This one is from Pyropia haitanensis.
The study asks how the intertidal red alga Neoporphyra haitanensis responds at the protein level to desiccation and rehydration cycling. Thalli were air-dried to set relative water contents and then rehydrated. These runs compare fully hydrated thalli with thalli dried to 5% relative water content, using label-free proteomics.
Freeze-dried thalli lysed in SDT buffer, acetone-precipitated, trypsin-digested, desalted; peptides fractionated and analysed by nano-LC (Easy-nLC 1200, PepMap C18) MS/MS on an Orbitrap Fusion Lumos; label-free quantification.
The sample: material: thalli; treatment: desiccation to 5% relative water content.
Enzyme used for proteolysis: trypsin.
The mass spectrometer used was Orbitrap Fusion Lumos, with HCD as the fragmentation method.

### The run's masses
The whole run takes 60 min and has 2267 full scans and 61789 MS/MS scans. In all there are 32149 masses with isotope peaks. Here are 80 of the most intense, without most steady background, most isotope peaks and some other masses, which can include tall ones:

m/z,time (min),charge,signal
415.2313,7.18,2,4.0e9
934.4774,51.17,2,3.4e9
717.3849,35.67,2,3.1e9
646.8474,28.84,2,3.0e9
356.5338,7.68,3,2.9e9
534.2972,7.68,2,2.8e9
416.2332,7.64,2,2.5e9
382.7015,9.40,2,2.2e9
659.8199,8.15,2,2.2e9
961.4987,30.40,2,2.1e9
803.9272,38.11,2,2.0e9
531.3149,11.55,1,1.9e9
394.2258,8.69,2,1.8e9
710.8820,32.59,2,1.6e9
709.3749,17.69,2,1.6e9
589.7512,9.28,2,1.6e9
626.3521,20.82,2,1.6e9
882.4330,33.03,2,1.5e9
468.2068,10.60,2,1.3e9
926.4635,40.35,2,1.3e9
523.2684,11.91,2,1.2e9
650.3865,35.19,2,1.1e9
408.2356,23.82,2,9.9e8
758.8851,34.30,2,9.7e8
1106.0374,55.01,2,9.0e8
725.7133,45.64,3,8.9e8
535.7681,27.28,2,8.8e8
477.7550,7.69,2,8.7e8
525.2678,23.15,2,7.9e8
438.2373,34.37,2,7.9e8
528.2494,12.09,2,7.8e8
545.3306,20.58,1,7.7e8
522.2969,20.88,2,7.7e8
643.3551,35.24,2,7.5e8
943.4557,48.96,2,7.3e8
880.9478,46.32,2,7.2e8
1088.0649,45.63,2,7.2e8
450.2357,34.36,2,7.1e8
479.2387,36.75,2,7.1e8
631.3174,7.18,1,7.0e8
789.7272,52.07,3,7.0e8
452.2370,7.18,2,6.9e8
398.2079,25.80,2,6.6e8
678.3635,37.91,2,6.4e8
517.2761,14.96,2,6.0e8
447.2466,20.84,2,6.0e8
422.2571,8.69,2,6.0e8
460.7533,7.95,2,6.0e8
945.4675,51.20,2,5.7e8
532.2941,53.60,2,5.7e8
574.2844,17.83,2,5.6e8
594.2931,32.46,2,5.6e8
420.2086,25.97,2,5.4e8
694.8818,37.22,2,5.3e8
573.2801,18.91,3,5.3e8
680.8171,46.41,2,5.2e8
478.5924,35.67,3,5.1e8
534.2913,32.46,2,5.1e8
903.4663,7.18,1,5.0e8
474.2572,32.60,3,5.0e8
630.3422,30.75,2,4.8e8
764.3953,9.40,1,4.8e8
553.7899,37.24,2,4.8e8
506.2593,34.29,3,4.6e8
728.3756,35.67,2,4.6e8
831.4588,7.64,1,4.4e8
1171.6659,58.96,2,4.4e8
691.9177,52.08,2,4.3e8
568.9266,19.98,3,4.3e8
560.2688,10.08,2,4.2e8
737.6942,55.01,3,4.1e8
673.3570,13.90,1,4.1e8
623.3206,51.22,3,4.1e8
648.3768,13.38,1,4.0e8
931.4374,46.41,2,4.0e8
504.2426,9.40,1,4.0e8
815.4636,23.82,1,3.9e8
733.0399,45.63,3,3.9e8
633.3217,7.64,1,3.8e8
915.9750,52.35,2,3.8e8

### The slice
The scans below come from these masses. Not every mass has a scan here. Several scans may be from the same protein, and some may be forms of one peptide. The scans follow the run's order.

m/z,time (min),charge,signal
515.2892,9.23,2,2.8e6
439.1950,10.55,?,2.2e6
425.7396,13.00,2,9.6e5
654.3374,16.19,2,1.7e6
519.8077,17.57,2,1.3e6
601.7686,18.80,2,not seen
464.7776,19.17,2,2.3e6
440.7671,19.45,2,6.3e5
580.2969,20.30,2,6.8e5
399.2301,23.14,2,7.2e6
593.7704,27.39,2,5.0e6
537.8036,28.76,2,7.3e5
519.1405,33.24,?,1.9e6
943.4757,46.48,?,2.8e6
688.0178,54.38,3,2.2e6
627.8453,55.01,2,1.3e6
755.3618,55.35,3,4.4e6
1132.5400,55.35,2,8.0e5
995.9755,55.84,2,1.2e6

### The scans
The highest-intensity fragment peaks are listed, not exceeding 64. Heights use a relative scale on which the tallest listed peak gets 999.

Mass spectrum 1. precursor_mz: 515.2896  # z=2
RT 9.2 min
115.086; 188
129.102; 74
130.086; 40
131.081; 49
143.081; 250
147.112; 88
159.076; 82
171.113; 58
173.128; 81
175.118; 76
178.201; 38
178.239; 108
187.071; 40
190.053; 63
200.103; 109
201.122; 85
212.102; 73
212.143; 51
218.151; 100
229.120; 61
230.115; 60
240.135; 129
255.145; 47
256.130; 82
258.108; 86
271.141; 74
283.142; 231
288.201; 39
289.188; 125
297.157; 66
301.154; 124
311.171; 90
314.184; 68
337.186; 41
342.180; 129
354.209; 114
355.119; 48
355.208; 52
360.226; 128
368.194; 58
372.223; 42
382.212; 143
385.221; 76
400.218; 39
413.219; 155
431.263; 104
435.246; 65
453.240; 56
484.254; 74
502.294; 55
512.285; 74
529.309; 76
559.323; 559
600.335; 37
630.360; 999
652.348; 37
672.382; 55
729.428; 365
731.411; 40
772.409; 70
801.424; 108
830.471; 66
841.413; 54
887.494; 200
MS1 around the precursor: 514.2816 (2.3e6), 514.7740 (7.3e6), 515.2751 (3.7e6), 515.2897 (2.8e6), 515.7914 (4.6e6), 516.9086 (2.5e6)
Shortlist:
1. AAGTVAGAAAAAK (likely)
Peak annotations: 630.360 is y8; 559.323 is y7; 729.428 is y9; 143.081 is b2; 283.142 is b4-H2O; 887.494 is y11; 115.086 is a2; 382.212 is b5-H2O; 360.226 is y4; 289.188 is y3; 301.154 is b4; 200.103 is b3; 431.263 is y5; 218.151 is y2; 147.112 is y1; 201.122 is y2-NH3; 159.076 is int. GT; 129.102 is y1-H2O; 271.141 is int. AGAA; 212.102 is int. AGT-H2O; 830.471 is y10; 435.246 is y11-H2O++; 230.115 is int. AGT; 171.113 is int. VA; 453.240 is b6-H2O; 502.294 is y6; 131.081 is int. GT-CO; 372.223 is a5; 130.086 is y1-NH3; 400.218 is b5; 652.348 is b9-H2O

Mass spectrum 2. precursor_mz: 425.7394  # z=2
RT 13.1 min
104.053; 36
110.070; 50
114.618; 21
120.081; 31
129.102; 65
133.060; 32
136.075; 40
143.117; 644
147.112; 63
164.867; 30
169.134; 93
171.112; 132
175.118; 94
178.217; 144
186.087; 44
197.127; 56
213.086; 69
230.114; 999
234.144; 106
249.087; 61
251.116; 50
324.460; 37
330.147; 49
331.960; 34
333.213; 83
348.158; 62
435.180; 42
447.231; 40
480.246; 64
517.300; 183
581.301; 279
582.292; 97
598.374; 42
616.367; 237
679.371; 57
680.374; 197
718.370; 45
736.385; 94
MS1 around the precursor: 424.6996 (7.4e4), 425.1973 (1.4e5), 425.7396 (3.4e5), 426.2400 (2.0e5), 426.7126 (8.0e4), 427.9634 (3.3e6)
Shortlist:
1. GLVTM(+15.99)VSK (probable)
Peak annotations: 143.117 is a2; 581.301 is y5; 616.367 is y6-CH4SO; 680.374 is y6; 517.300 is y5-CH4SO; 171.112 is b2; 234.144 is y2; 333.213 is y3; 129.102 is y1-H2O; 480.246 is y4; 147.112 is y1; 348.158 is int. VTM(+15.99); 330.147 is int. VTM(+15.99)-H2O; 104.053 is imm. M

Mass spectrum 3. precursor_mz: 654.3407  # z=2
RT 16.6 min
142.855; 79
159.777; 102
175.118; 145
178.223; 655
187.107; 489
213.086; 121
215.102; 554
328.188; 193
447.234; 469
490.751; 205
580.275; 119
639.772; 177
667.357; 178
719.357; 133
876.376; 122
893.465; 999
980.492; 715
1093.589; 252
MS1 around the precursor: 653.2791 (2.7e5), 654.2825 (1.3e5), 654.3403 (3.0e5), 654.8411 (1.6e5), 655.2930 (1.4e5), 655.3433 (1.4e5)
Shortlist:
1. DVLSPENHQLR (probable)
Peak annotations: 893.465 is y7; 980.492 is y8; 215.102 is b2; 187.107 is a2; 447.234 is y7++; 1093.589 is y9; 490.751 is y8++; 328.188 is b3; 667.357 is y5; 175.118 is y1

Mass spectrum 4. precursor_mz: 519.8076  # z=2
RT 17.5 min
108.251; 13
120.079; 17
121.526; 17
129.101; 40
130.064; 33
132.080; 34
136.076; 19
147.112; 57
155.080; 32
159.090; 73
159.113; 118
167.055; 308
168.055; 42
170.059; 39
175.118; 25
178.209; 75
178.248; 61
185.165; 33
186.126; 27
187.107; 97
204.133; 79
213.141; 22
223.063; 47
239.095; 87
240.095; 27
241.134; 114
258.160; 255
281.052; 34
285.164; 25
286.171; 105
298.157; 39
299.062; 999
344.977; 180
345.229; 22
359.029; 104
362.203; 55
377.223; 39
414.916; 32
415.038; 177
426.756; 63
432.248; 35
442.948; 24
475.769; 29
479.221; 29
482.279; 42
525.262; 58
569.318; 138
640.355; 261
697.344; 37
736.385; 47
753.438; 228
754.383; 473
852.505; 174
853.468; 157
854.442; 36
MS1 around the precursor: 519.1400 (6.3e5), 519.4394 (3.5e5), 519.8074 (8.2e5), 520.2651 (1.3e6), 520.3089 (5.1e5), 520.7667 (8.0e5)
Shortlist:
1. SVVLASHLGR (confident)
Peak annotations: 640.355 is y6; 753.438 is y7; 852.505 is y8; 569.318 is y5; 159.113 is a2; 286.171 is b3; 187.107 is b2; 426.756 is y8++; 482.279 is y4; 377.223 is y7++; 285.164 is y5++; 175.118 is y1; 345.229 is y3

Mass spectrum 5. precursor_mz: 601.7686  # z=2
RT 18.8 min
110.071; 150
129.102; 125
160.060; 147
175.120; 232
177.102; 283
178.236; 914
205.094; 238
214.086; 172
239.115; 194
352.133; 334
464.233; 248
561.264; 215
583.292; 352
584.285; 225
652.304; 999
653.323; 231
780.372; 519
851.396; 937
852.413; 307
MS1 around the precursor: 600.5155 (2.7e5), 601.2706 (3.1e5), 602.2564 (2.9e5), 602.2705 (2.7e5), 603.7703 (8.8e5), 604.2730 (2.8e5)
Shortlist:
1. GFM(+15.99)AQGGDFTR (confident)
Peak annotations: 652.304 is y6; 851.396 is y8; 780.372 is y7; 352.133 is b3; 177.102 is a2; 205.094 is b2; 175.120 is y1

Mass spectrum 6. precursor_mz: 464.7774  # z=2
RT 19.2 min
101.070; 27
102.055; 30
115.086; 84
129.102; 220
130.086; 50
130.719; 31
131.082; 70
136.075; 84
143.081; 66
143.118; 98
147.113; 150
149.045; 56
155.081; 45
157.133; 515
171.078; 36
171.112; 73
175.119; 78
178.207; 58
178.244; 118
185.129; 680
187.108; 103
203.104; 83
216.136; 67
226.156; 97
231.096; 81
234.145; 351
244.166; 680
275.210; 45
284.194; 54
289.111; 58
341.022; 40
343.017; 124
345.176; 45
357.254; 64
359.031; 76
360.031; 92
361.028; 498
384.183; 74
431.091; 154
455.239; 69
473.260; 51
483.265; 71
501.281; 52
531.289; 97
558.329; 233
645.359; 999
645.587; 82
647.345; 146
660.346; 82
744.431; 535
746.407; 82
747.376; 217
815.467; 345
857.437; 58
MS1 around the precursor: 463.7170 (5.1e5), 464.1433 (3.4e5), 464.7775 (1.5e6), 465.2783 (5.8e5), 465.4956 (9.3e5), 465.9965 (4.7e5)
Shortlist:
1. LAVSGGSLPK (confident)
Peak annotations: 645.359 is y7; 185.129 is b2; 244.166 is y2; 744.431 is y8; 157.133 is a2; 815.467 is y9; 558.329 is y6; 129.102 is y1-H2O; 147.113 is y1; 187.108 is int. VS; 143.118 is int. AV-CO; 226.156 is y2-H2O; 171.112 is int. AV; 357.254 is y3; 284.194 is b3; 130.086 is y1-NH3

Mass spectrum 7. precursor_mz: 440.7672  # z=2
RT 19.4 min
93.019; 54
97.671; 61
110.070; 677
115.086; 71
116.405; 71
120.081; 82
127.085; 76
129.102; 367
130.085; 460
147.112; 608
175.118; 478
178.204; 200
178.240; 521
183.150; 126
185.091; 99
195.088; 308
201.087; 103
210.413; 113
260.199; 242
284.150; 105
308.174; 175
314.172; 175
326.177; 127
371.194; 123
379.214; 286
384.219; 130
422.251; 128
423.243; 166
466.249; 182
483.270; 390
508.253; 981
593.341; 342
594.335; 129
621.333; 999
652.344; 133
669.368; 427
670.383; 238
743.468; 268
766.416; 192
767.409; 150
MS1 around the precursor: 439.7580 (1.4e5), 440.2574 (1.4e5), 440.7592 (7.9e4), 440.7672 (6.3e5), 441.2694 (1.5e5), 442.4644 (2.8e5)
Shortlist:
1. HGIAEIIK (confident)
Peak annotations: 621.333 is b6; 508.253 is b5; 110.070 is imm. H; 147.112 is y1; 130.085 is y1-NH3; 129.102 is y1-H2O; 593.341 is a6; 195.088 is b2; 379.214 is b4; 743.468 is y7; 260.199 is y2; 308.174 is b3; 314.172 is int. IAE; 371.194 is int. GIAE; 201.087 is int. AE

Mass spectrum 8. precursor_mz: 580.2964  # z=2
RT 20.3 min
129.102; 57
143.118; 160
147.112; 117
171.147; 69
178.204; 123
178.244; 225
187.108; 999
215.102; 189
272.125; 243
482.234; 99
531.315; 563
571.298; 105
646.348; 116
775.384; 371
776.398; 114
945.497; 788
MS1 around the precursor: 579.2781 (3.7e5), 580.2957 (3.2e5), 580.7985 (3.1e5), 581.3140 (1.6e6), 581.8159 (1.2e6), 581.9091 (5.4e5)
Shortlist:
1. DVGLEDPSTVK (confident)
Peak annotations: 187.108 is a2; 945.497 is y9; 531.315 is y5; 775.384 is y7; 272.125 is b3; 215.102 is b2; 147.112 is y1; 646.348 is y6; 571.298 is parent-H2O++; 129.102 is y1-H2O

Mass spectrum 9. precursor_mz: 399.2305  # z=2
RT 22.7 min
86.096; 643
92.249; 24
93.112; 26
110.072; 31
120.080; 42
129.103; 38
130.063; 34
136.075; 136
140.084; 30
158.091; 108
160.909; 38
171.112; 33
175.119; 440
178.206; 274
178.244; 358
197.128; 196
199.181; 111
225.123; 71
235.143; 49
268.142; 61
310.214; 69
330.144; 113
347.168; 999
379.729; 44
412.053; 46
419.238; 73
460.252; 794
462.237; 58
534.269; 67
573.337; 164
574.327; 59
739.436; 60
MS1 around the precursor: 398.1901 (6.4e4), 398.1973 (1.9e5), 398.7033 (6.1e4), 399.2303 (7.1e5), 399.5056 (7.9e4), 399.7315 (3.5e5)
Shortlist:
1. (-17.03)-QLLLDGR (possible)
Peak annotations: 347.168 is y3; 460.252 is y4; 86.096 is imm. L/I; 175.119 is y1; 197.128 is a2; 573.337 is y5; 330.144 is y3-NH3; 158.091 is y1-NH3; 225.123 is b2; 310.214 is a3

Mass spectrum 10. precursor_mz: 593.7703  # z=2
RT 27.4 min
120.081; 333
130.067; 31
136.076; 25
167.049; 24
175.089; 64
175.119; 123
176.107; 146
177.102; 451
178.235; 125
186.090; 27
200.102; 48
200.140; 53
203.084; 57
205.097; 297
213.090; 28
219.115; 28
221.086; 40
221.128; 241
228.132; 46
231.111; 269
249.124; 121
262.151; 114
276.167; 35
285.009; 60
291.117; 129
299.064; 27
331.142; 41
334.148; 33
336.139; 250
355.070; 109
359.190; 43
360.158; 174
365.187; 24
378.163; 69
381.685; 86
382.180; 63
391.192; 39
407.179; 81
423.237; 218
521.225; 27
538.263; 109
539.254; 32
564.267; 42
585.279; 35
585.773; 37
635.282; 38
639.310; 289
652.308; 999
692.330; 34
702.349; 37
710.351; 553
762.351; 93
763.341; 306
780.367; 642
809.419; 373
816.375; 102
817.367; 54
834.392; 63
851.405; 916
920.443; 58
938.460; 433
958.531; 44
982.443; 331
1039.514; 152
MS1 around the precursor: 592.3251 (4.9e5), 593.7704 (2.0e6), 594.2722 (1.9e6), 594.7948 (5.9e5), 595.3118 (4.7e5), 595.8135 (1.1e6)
Compared with scan 5, this peptide measures about 16.00 Da lighter. Shared peaks include that scan's b2, y1, y6, y7 and y8. Shifted by that mass: scan 5's b3 to 336.139.
Shortlist:
1. GFMAQGGDFTR (confident)
Peak annotations: 652.308 is y6; 851.405 is y8; 780.367 is y7; 177.102 is a2; 120.081 is imm. F; 982.443 is y9; 763.341 is y7-NH3; 205.097 is b2; 336.139 is b3; 221.128 is int. FT-CO; 423.237 is y3; 175.119 is y1; 249.124 is int. FT; 538.263 is y4; 762.351 is y7-H2O; 381.685 is y7-H2O++; 407.179 is b4; 175.089 is int. MA-CO; 382.180 is y7-NH3++; 203.084 is int. MA; 200.102 is int. AQ; 635.282 is y6-NH3; 276.167 is y2; 186.090 is int. QG

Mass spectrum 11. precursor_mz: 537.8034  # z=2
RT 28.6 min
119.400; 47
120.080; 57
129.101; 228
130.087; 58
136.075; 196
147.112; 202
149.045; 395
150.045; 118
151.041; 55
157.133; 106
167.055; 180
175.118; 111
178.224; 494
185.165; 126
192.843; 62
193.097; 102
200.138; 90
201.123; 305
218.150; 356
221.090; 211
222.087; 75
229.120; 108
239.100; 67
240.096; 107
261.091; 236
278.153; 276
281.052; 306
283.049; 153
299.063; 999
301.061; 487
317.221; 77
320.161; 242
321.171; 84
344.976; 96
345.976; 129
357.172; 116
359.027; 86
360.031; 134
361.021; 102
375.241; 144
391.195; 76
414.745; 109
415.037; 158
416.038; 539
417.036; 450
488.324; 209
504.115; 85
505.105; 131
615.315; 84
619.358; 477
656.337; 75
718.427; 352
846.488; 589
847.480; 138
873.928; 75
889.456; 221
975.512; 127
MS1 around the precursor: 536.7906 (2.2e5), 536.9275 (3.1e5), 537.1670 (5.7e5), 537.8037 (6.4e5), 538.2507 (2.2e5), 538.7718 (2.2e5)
Shortlist:
1. VEQVMLTVR (confident)
Peak annotations: 846.488 is y7; 619.358 is y5; 718.427 is y6; 201.123 is a2; 488.324 is y4; 375.241 is y3; 975.512 is y8; 357.172 is b3; 175.118 is y1; 414.745 is y7-H2O++; 229.120 is b2

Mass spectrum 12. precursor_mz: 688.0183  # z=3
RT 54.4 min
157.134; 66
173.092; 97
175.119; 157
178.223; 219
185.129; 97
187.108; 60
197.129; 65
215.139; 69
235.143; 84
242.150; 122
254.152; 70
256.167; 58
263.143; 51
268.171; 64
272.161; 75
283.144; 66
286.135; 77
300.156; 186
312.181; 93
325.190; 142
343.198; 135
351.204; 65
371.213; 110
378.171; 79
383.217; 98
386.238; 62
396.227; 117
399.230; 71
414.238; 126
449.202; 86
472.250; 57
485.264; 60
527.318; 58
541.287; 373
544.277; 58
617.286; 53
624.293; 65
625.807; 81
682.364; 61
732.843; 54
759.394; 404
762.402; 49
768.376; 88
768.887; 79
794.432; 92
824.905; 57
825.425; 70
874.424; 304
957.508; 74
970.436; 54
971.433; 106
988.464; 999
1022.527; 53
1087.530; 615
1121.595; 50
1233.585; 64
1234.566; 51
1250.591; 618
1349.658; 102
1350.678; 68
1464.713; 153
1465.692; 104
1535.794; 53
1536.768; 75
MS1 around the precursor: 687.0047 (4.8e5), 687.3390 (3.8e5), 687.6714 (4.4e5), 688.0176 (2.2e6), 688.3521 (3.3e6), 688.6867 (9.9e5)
Shortlist:
1. AGLTALADVYVNDAFGTAHR (confident)
Peak annotations: 988.464 is y9; 1250.591 is y11; 1087.530 is y10; 759.394 is y7; 541.287 is y5; 874.424 is y8; 300.156 is int. LAD; 175.119 is y1; 1464.713 is y13; 325.190 is b4-H2O; 343.198 is b4; 414.238 is b5; 242.150 is b3; 396.227 is b5-H2O; 971.433 is y9-NH3; 1349.658 is y12; 383.217 is y3; 173.092 is int. TA; 185.129 is int. AL; 312.181 is y2; 794.432 is b9-H2O; 768.376 is y14++; 625.807 is y11++; 378.171 is int. DVY; 272.161 is int. GLT; 957.508 is b10-H2O; 254.152 is int. GLT-H2O; 215.139 is int. LT; 157.134 is int. AL-CO; 197.129 is int. LT-H2O; 1233.585 is y11-NH3; 527.318 is b6; 544.277 is y10++; 256.167 is int. ALA; 824.905 is y15++; 970.436 is y9-H2O; 732.843 is y13++; 617.286 is y11-NH3++

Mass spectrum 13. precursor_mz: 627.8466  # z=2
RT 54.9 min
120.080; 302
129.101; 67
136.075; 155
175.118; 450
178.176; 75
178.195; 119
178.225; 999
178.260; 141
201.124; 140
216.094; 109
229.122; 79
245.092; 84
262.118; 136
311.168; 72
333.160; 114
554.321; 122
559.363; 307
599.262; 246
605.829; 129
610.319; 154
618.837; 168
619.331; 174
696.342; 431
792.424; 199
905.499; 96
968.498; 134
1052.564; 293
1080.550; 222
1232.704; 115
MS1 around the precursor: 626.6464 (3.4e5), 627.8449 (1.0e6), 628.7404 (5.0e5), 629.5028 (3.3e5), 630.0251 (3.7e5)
Shortlist:
1. FNAILDTLGIR with a sodium ion in place of a proton (+21.982 Da); the site is not settled (probable)
Peak annotations: 175.118 is y1; 696.342 is b6; 559.363 is y5; 120.080 is imm. F; 1080.550 is b10; 792.424 is y7-NH3; 619.331 is parent-NH3++; 618.837 is parent-H2O++; 262.118 is b2; 554.321 is y10++; 333.160 is b3; 905.499 is y8-NH3; 245.092 is b2-NH3

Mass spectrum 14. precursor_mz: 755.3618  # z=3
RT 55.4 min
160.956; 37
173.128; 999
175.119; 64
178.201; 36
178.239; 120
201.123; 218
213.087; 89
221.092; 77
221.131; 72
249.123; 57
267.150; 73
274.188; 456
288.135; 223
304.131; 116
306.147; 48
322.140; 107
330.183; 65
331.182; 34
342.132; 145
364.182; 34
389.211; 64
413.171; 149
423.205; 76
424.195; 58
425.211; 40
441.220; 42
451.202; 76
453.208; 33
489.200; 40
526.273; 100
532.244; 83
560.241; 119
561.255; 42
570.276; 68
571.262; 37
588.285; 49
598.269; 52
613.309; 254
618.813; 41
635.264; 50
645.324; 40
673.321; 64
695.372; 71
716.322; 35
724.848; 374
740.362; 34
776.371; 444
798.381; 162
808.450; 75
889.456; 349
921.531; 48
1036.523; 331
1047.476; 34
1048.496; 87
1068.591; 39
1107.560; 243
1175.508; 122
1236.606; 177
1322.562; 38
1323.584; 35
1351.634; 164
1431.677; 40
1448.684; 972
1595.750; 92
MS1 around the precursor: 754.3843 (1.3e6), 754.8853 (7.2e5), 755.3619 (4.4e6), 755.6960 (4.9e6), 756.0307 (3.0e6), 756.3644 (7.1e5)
Shortlist:
1. SIYGTFFPDEAFLYSHDVR (confident)
Peak annotations: 173.128 is a2; 1448.684 is y12; 274.188 is y2; 776.371 is y6; 724.848 is y12++; 889.456 is y7; 1036.523 is y8; 613.309 is y5; 1107.560 is y9; 288.135 is int. GTF-H2O; 201.123 is b2; 1236.606 is y10; 1351.634 is y11; 798.381 is y13++; 342.132 is int. PDE; 304.131 is int. YGT-H2O; 322.140 is int. YGT; 526.273 is y4; 1595.750 is y13; 213.087 is int. PD; 221.092 is int. YG; 221.131 is int. TF-CO; 673.321 is int. PDEAFL; 175.119 is y1; 389.211 is y3; 249.123 is int. TF; 306.147 is int. GTF; 618.813 is y10++; 489.200 is int. FPDE; 364.182 is b3

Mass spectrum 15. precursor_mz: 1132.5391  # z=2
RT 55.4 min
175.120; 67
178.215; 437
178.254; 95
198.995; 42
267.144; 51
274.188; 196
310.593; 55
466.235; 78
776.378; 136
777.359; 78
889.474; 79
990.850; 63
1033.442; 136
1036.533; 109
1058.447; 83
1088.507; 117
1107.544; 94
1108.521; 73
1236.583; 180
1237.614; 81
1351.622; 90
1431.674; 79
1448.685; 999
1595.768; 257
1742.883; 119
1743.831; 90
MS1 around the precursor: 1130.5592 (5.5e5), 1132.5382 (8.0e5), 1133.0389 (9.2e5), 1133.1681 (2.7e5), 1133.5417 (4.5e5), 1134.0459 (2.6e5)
The same neutral mass as scan 14, in a different charge state and at about the same time. The peaks in common include scan 14's y2, y6, y8, y9, y10, y11, y12 and y13.
Shortlist:
1. SIYGTFFPDEAFLYSHDVR (confident)
Peak annotations: 1448.685 is y12; 1595.768 is y13; 274.188 is y2; 1236.583 is y10; 776.378 is y6; 1036.533 is y8; 1107.544 is y9; 1351.622 is y11; 1431.674 is y12-NH3; 175.120 is y1

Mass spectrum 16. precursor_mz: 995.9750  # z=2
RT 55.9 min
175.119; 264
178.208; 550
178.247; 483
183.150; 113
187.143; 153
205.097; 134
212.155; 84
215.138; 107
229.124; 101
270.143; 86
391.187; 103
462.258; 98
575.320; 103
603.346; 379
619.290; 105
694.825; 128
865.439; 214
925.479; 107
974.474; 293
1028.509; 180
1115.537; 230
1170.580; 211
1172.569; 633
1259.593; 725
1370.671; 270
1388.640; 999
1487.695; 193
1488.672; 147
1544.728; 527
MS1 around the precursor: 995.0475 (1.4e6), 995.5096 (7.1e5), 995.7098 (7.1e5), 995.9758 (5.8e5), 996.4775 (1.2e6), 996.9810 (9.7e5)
Shortlist:
1. FGIEGVESGSYFDVLSER (confident)
Peak annotations: 1388.640 is y12; 1259.593 is y11; 1172.569 is y10; 1544.728 is y14; 603.346 is y5; 175.119 is y1; 1115.537 is y9; 865.439 is y7; 1028.509 is y8; 205.097 is b2; 694.825 is y12++

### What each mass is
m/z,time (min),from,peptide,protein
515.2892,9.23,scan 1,AAGTVAGAAAAAK (uncertain),-
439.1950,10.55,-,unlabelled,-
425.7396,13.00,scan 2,GLVTM(+15.99)VSK,Uncharacterized protein (A0ACC3BIB1)
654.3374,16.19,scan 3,DVLSPENHQLR,3-dehydroquinate synthase/O-methyltransferase fusion protein (A0A0U4DL15)
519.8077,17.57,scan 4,SVVLASHLGR,Uncharacterized protein (A0ACC3C0A8)
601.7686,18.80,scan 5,GFM(+15.99)AQGGDFTR,Uncharacterized protein (A0ACC3CD97)
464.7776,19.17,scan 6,LAVSGGSLPK,Uncharacterized protein (A0ACC3C9U0)
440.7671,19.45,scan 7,HGIAEIIK,3-dehydroquinate synthase/O-methyltransferase fusion protein (A0A0U4DL15)
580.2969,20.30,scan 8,DVGLEDPSTVK,3-dehydroquinate synthase/O-methyltransferase fusion protein (A0A0U4DL15)
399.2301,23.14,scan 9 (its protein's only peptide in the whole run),(-17.03)-QLLLDGR (uncertain),"Uncharacterized protein (A0ACC3BZZ9), if the peptide is right (rests on one peptide)"
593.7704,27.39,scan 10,GFMAQGGDFTR,Uncharacterized protein (A0ACC3CD97)
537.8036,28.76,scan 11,VEQVMLTVR,3-dehydroquinate synthase/O-methyltransferase fusion protein (A0A0U4DL15)
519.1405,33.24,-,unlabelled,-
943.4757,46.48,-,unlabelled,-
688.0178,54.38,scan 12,AGLTALADVYVNDAFGTAHR,Uncharacterized protein (A0ACC3C0A8)
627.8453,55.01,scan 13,FNAILDTLGIR with a sodium ion in place of a proton (+21.982 Da) (unlocalised),Uncharacterized protein (A0ACC3BIB1)
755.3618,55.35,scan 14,SIYGTFFPDEAFLYSHDVR,Uncharacterized protein (A0ACC3CD97)
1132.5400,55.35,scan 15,SIYGTFFPDEAFLYSHDVR,Uncharacterized protein (A0ACC3CD97)
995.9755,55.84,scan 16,FGIEGVESGSYFDVLSER,3-dehydroquinate synthase/O-methyltransferase fusion protein (A0A0U4DL15)

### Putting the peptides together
- Scans 2 and 13: 2 peptides of Uncharacterized protein (I4F81_000146, A0ACC3BIB1, Pyropia yezoensis). These scans cover residues 119-126 and 142-152 of its 162 residues.
- Scans 3, 7, 8, 11 and 16: 5 peptides of 3-dehydroquinate synthase/O-methyltransferase fusion protein (A0A0U4DL15, Pyropia haitanensis). These scans cover residues 207-217, 369-376, 401-418, 578-588 and 865-873 of its 882 residues.
- Scans 4 and 12: 2 peptides of Uncharacterized protein (I4F81_005935, A0ACC3C0A8, Pyropia yezoensis). These scans cover residues 56-65 and 124-143 of its 390 residues.
- Scans 5, 10, 14 and 15: 2 peptides of Uncharacterized protein (I4F81_010742, A0ACC3CD97, Pyropia yezoensis). These scans cover residues 215-225 and 233-251 of its 324 residues.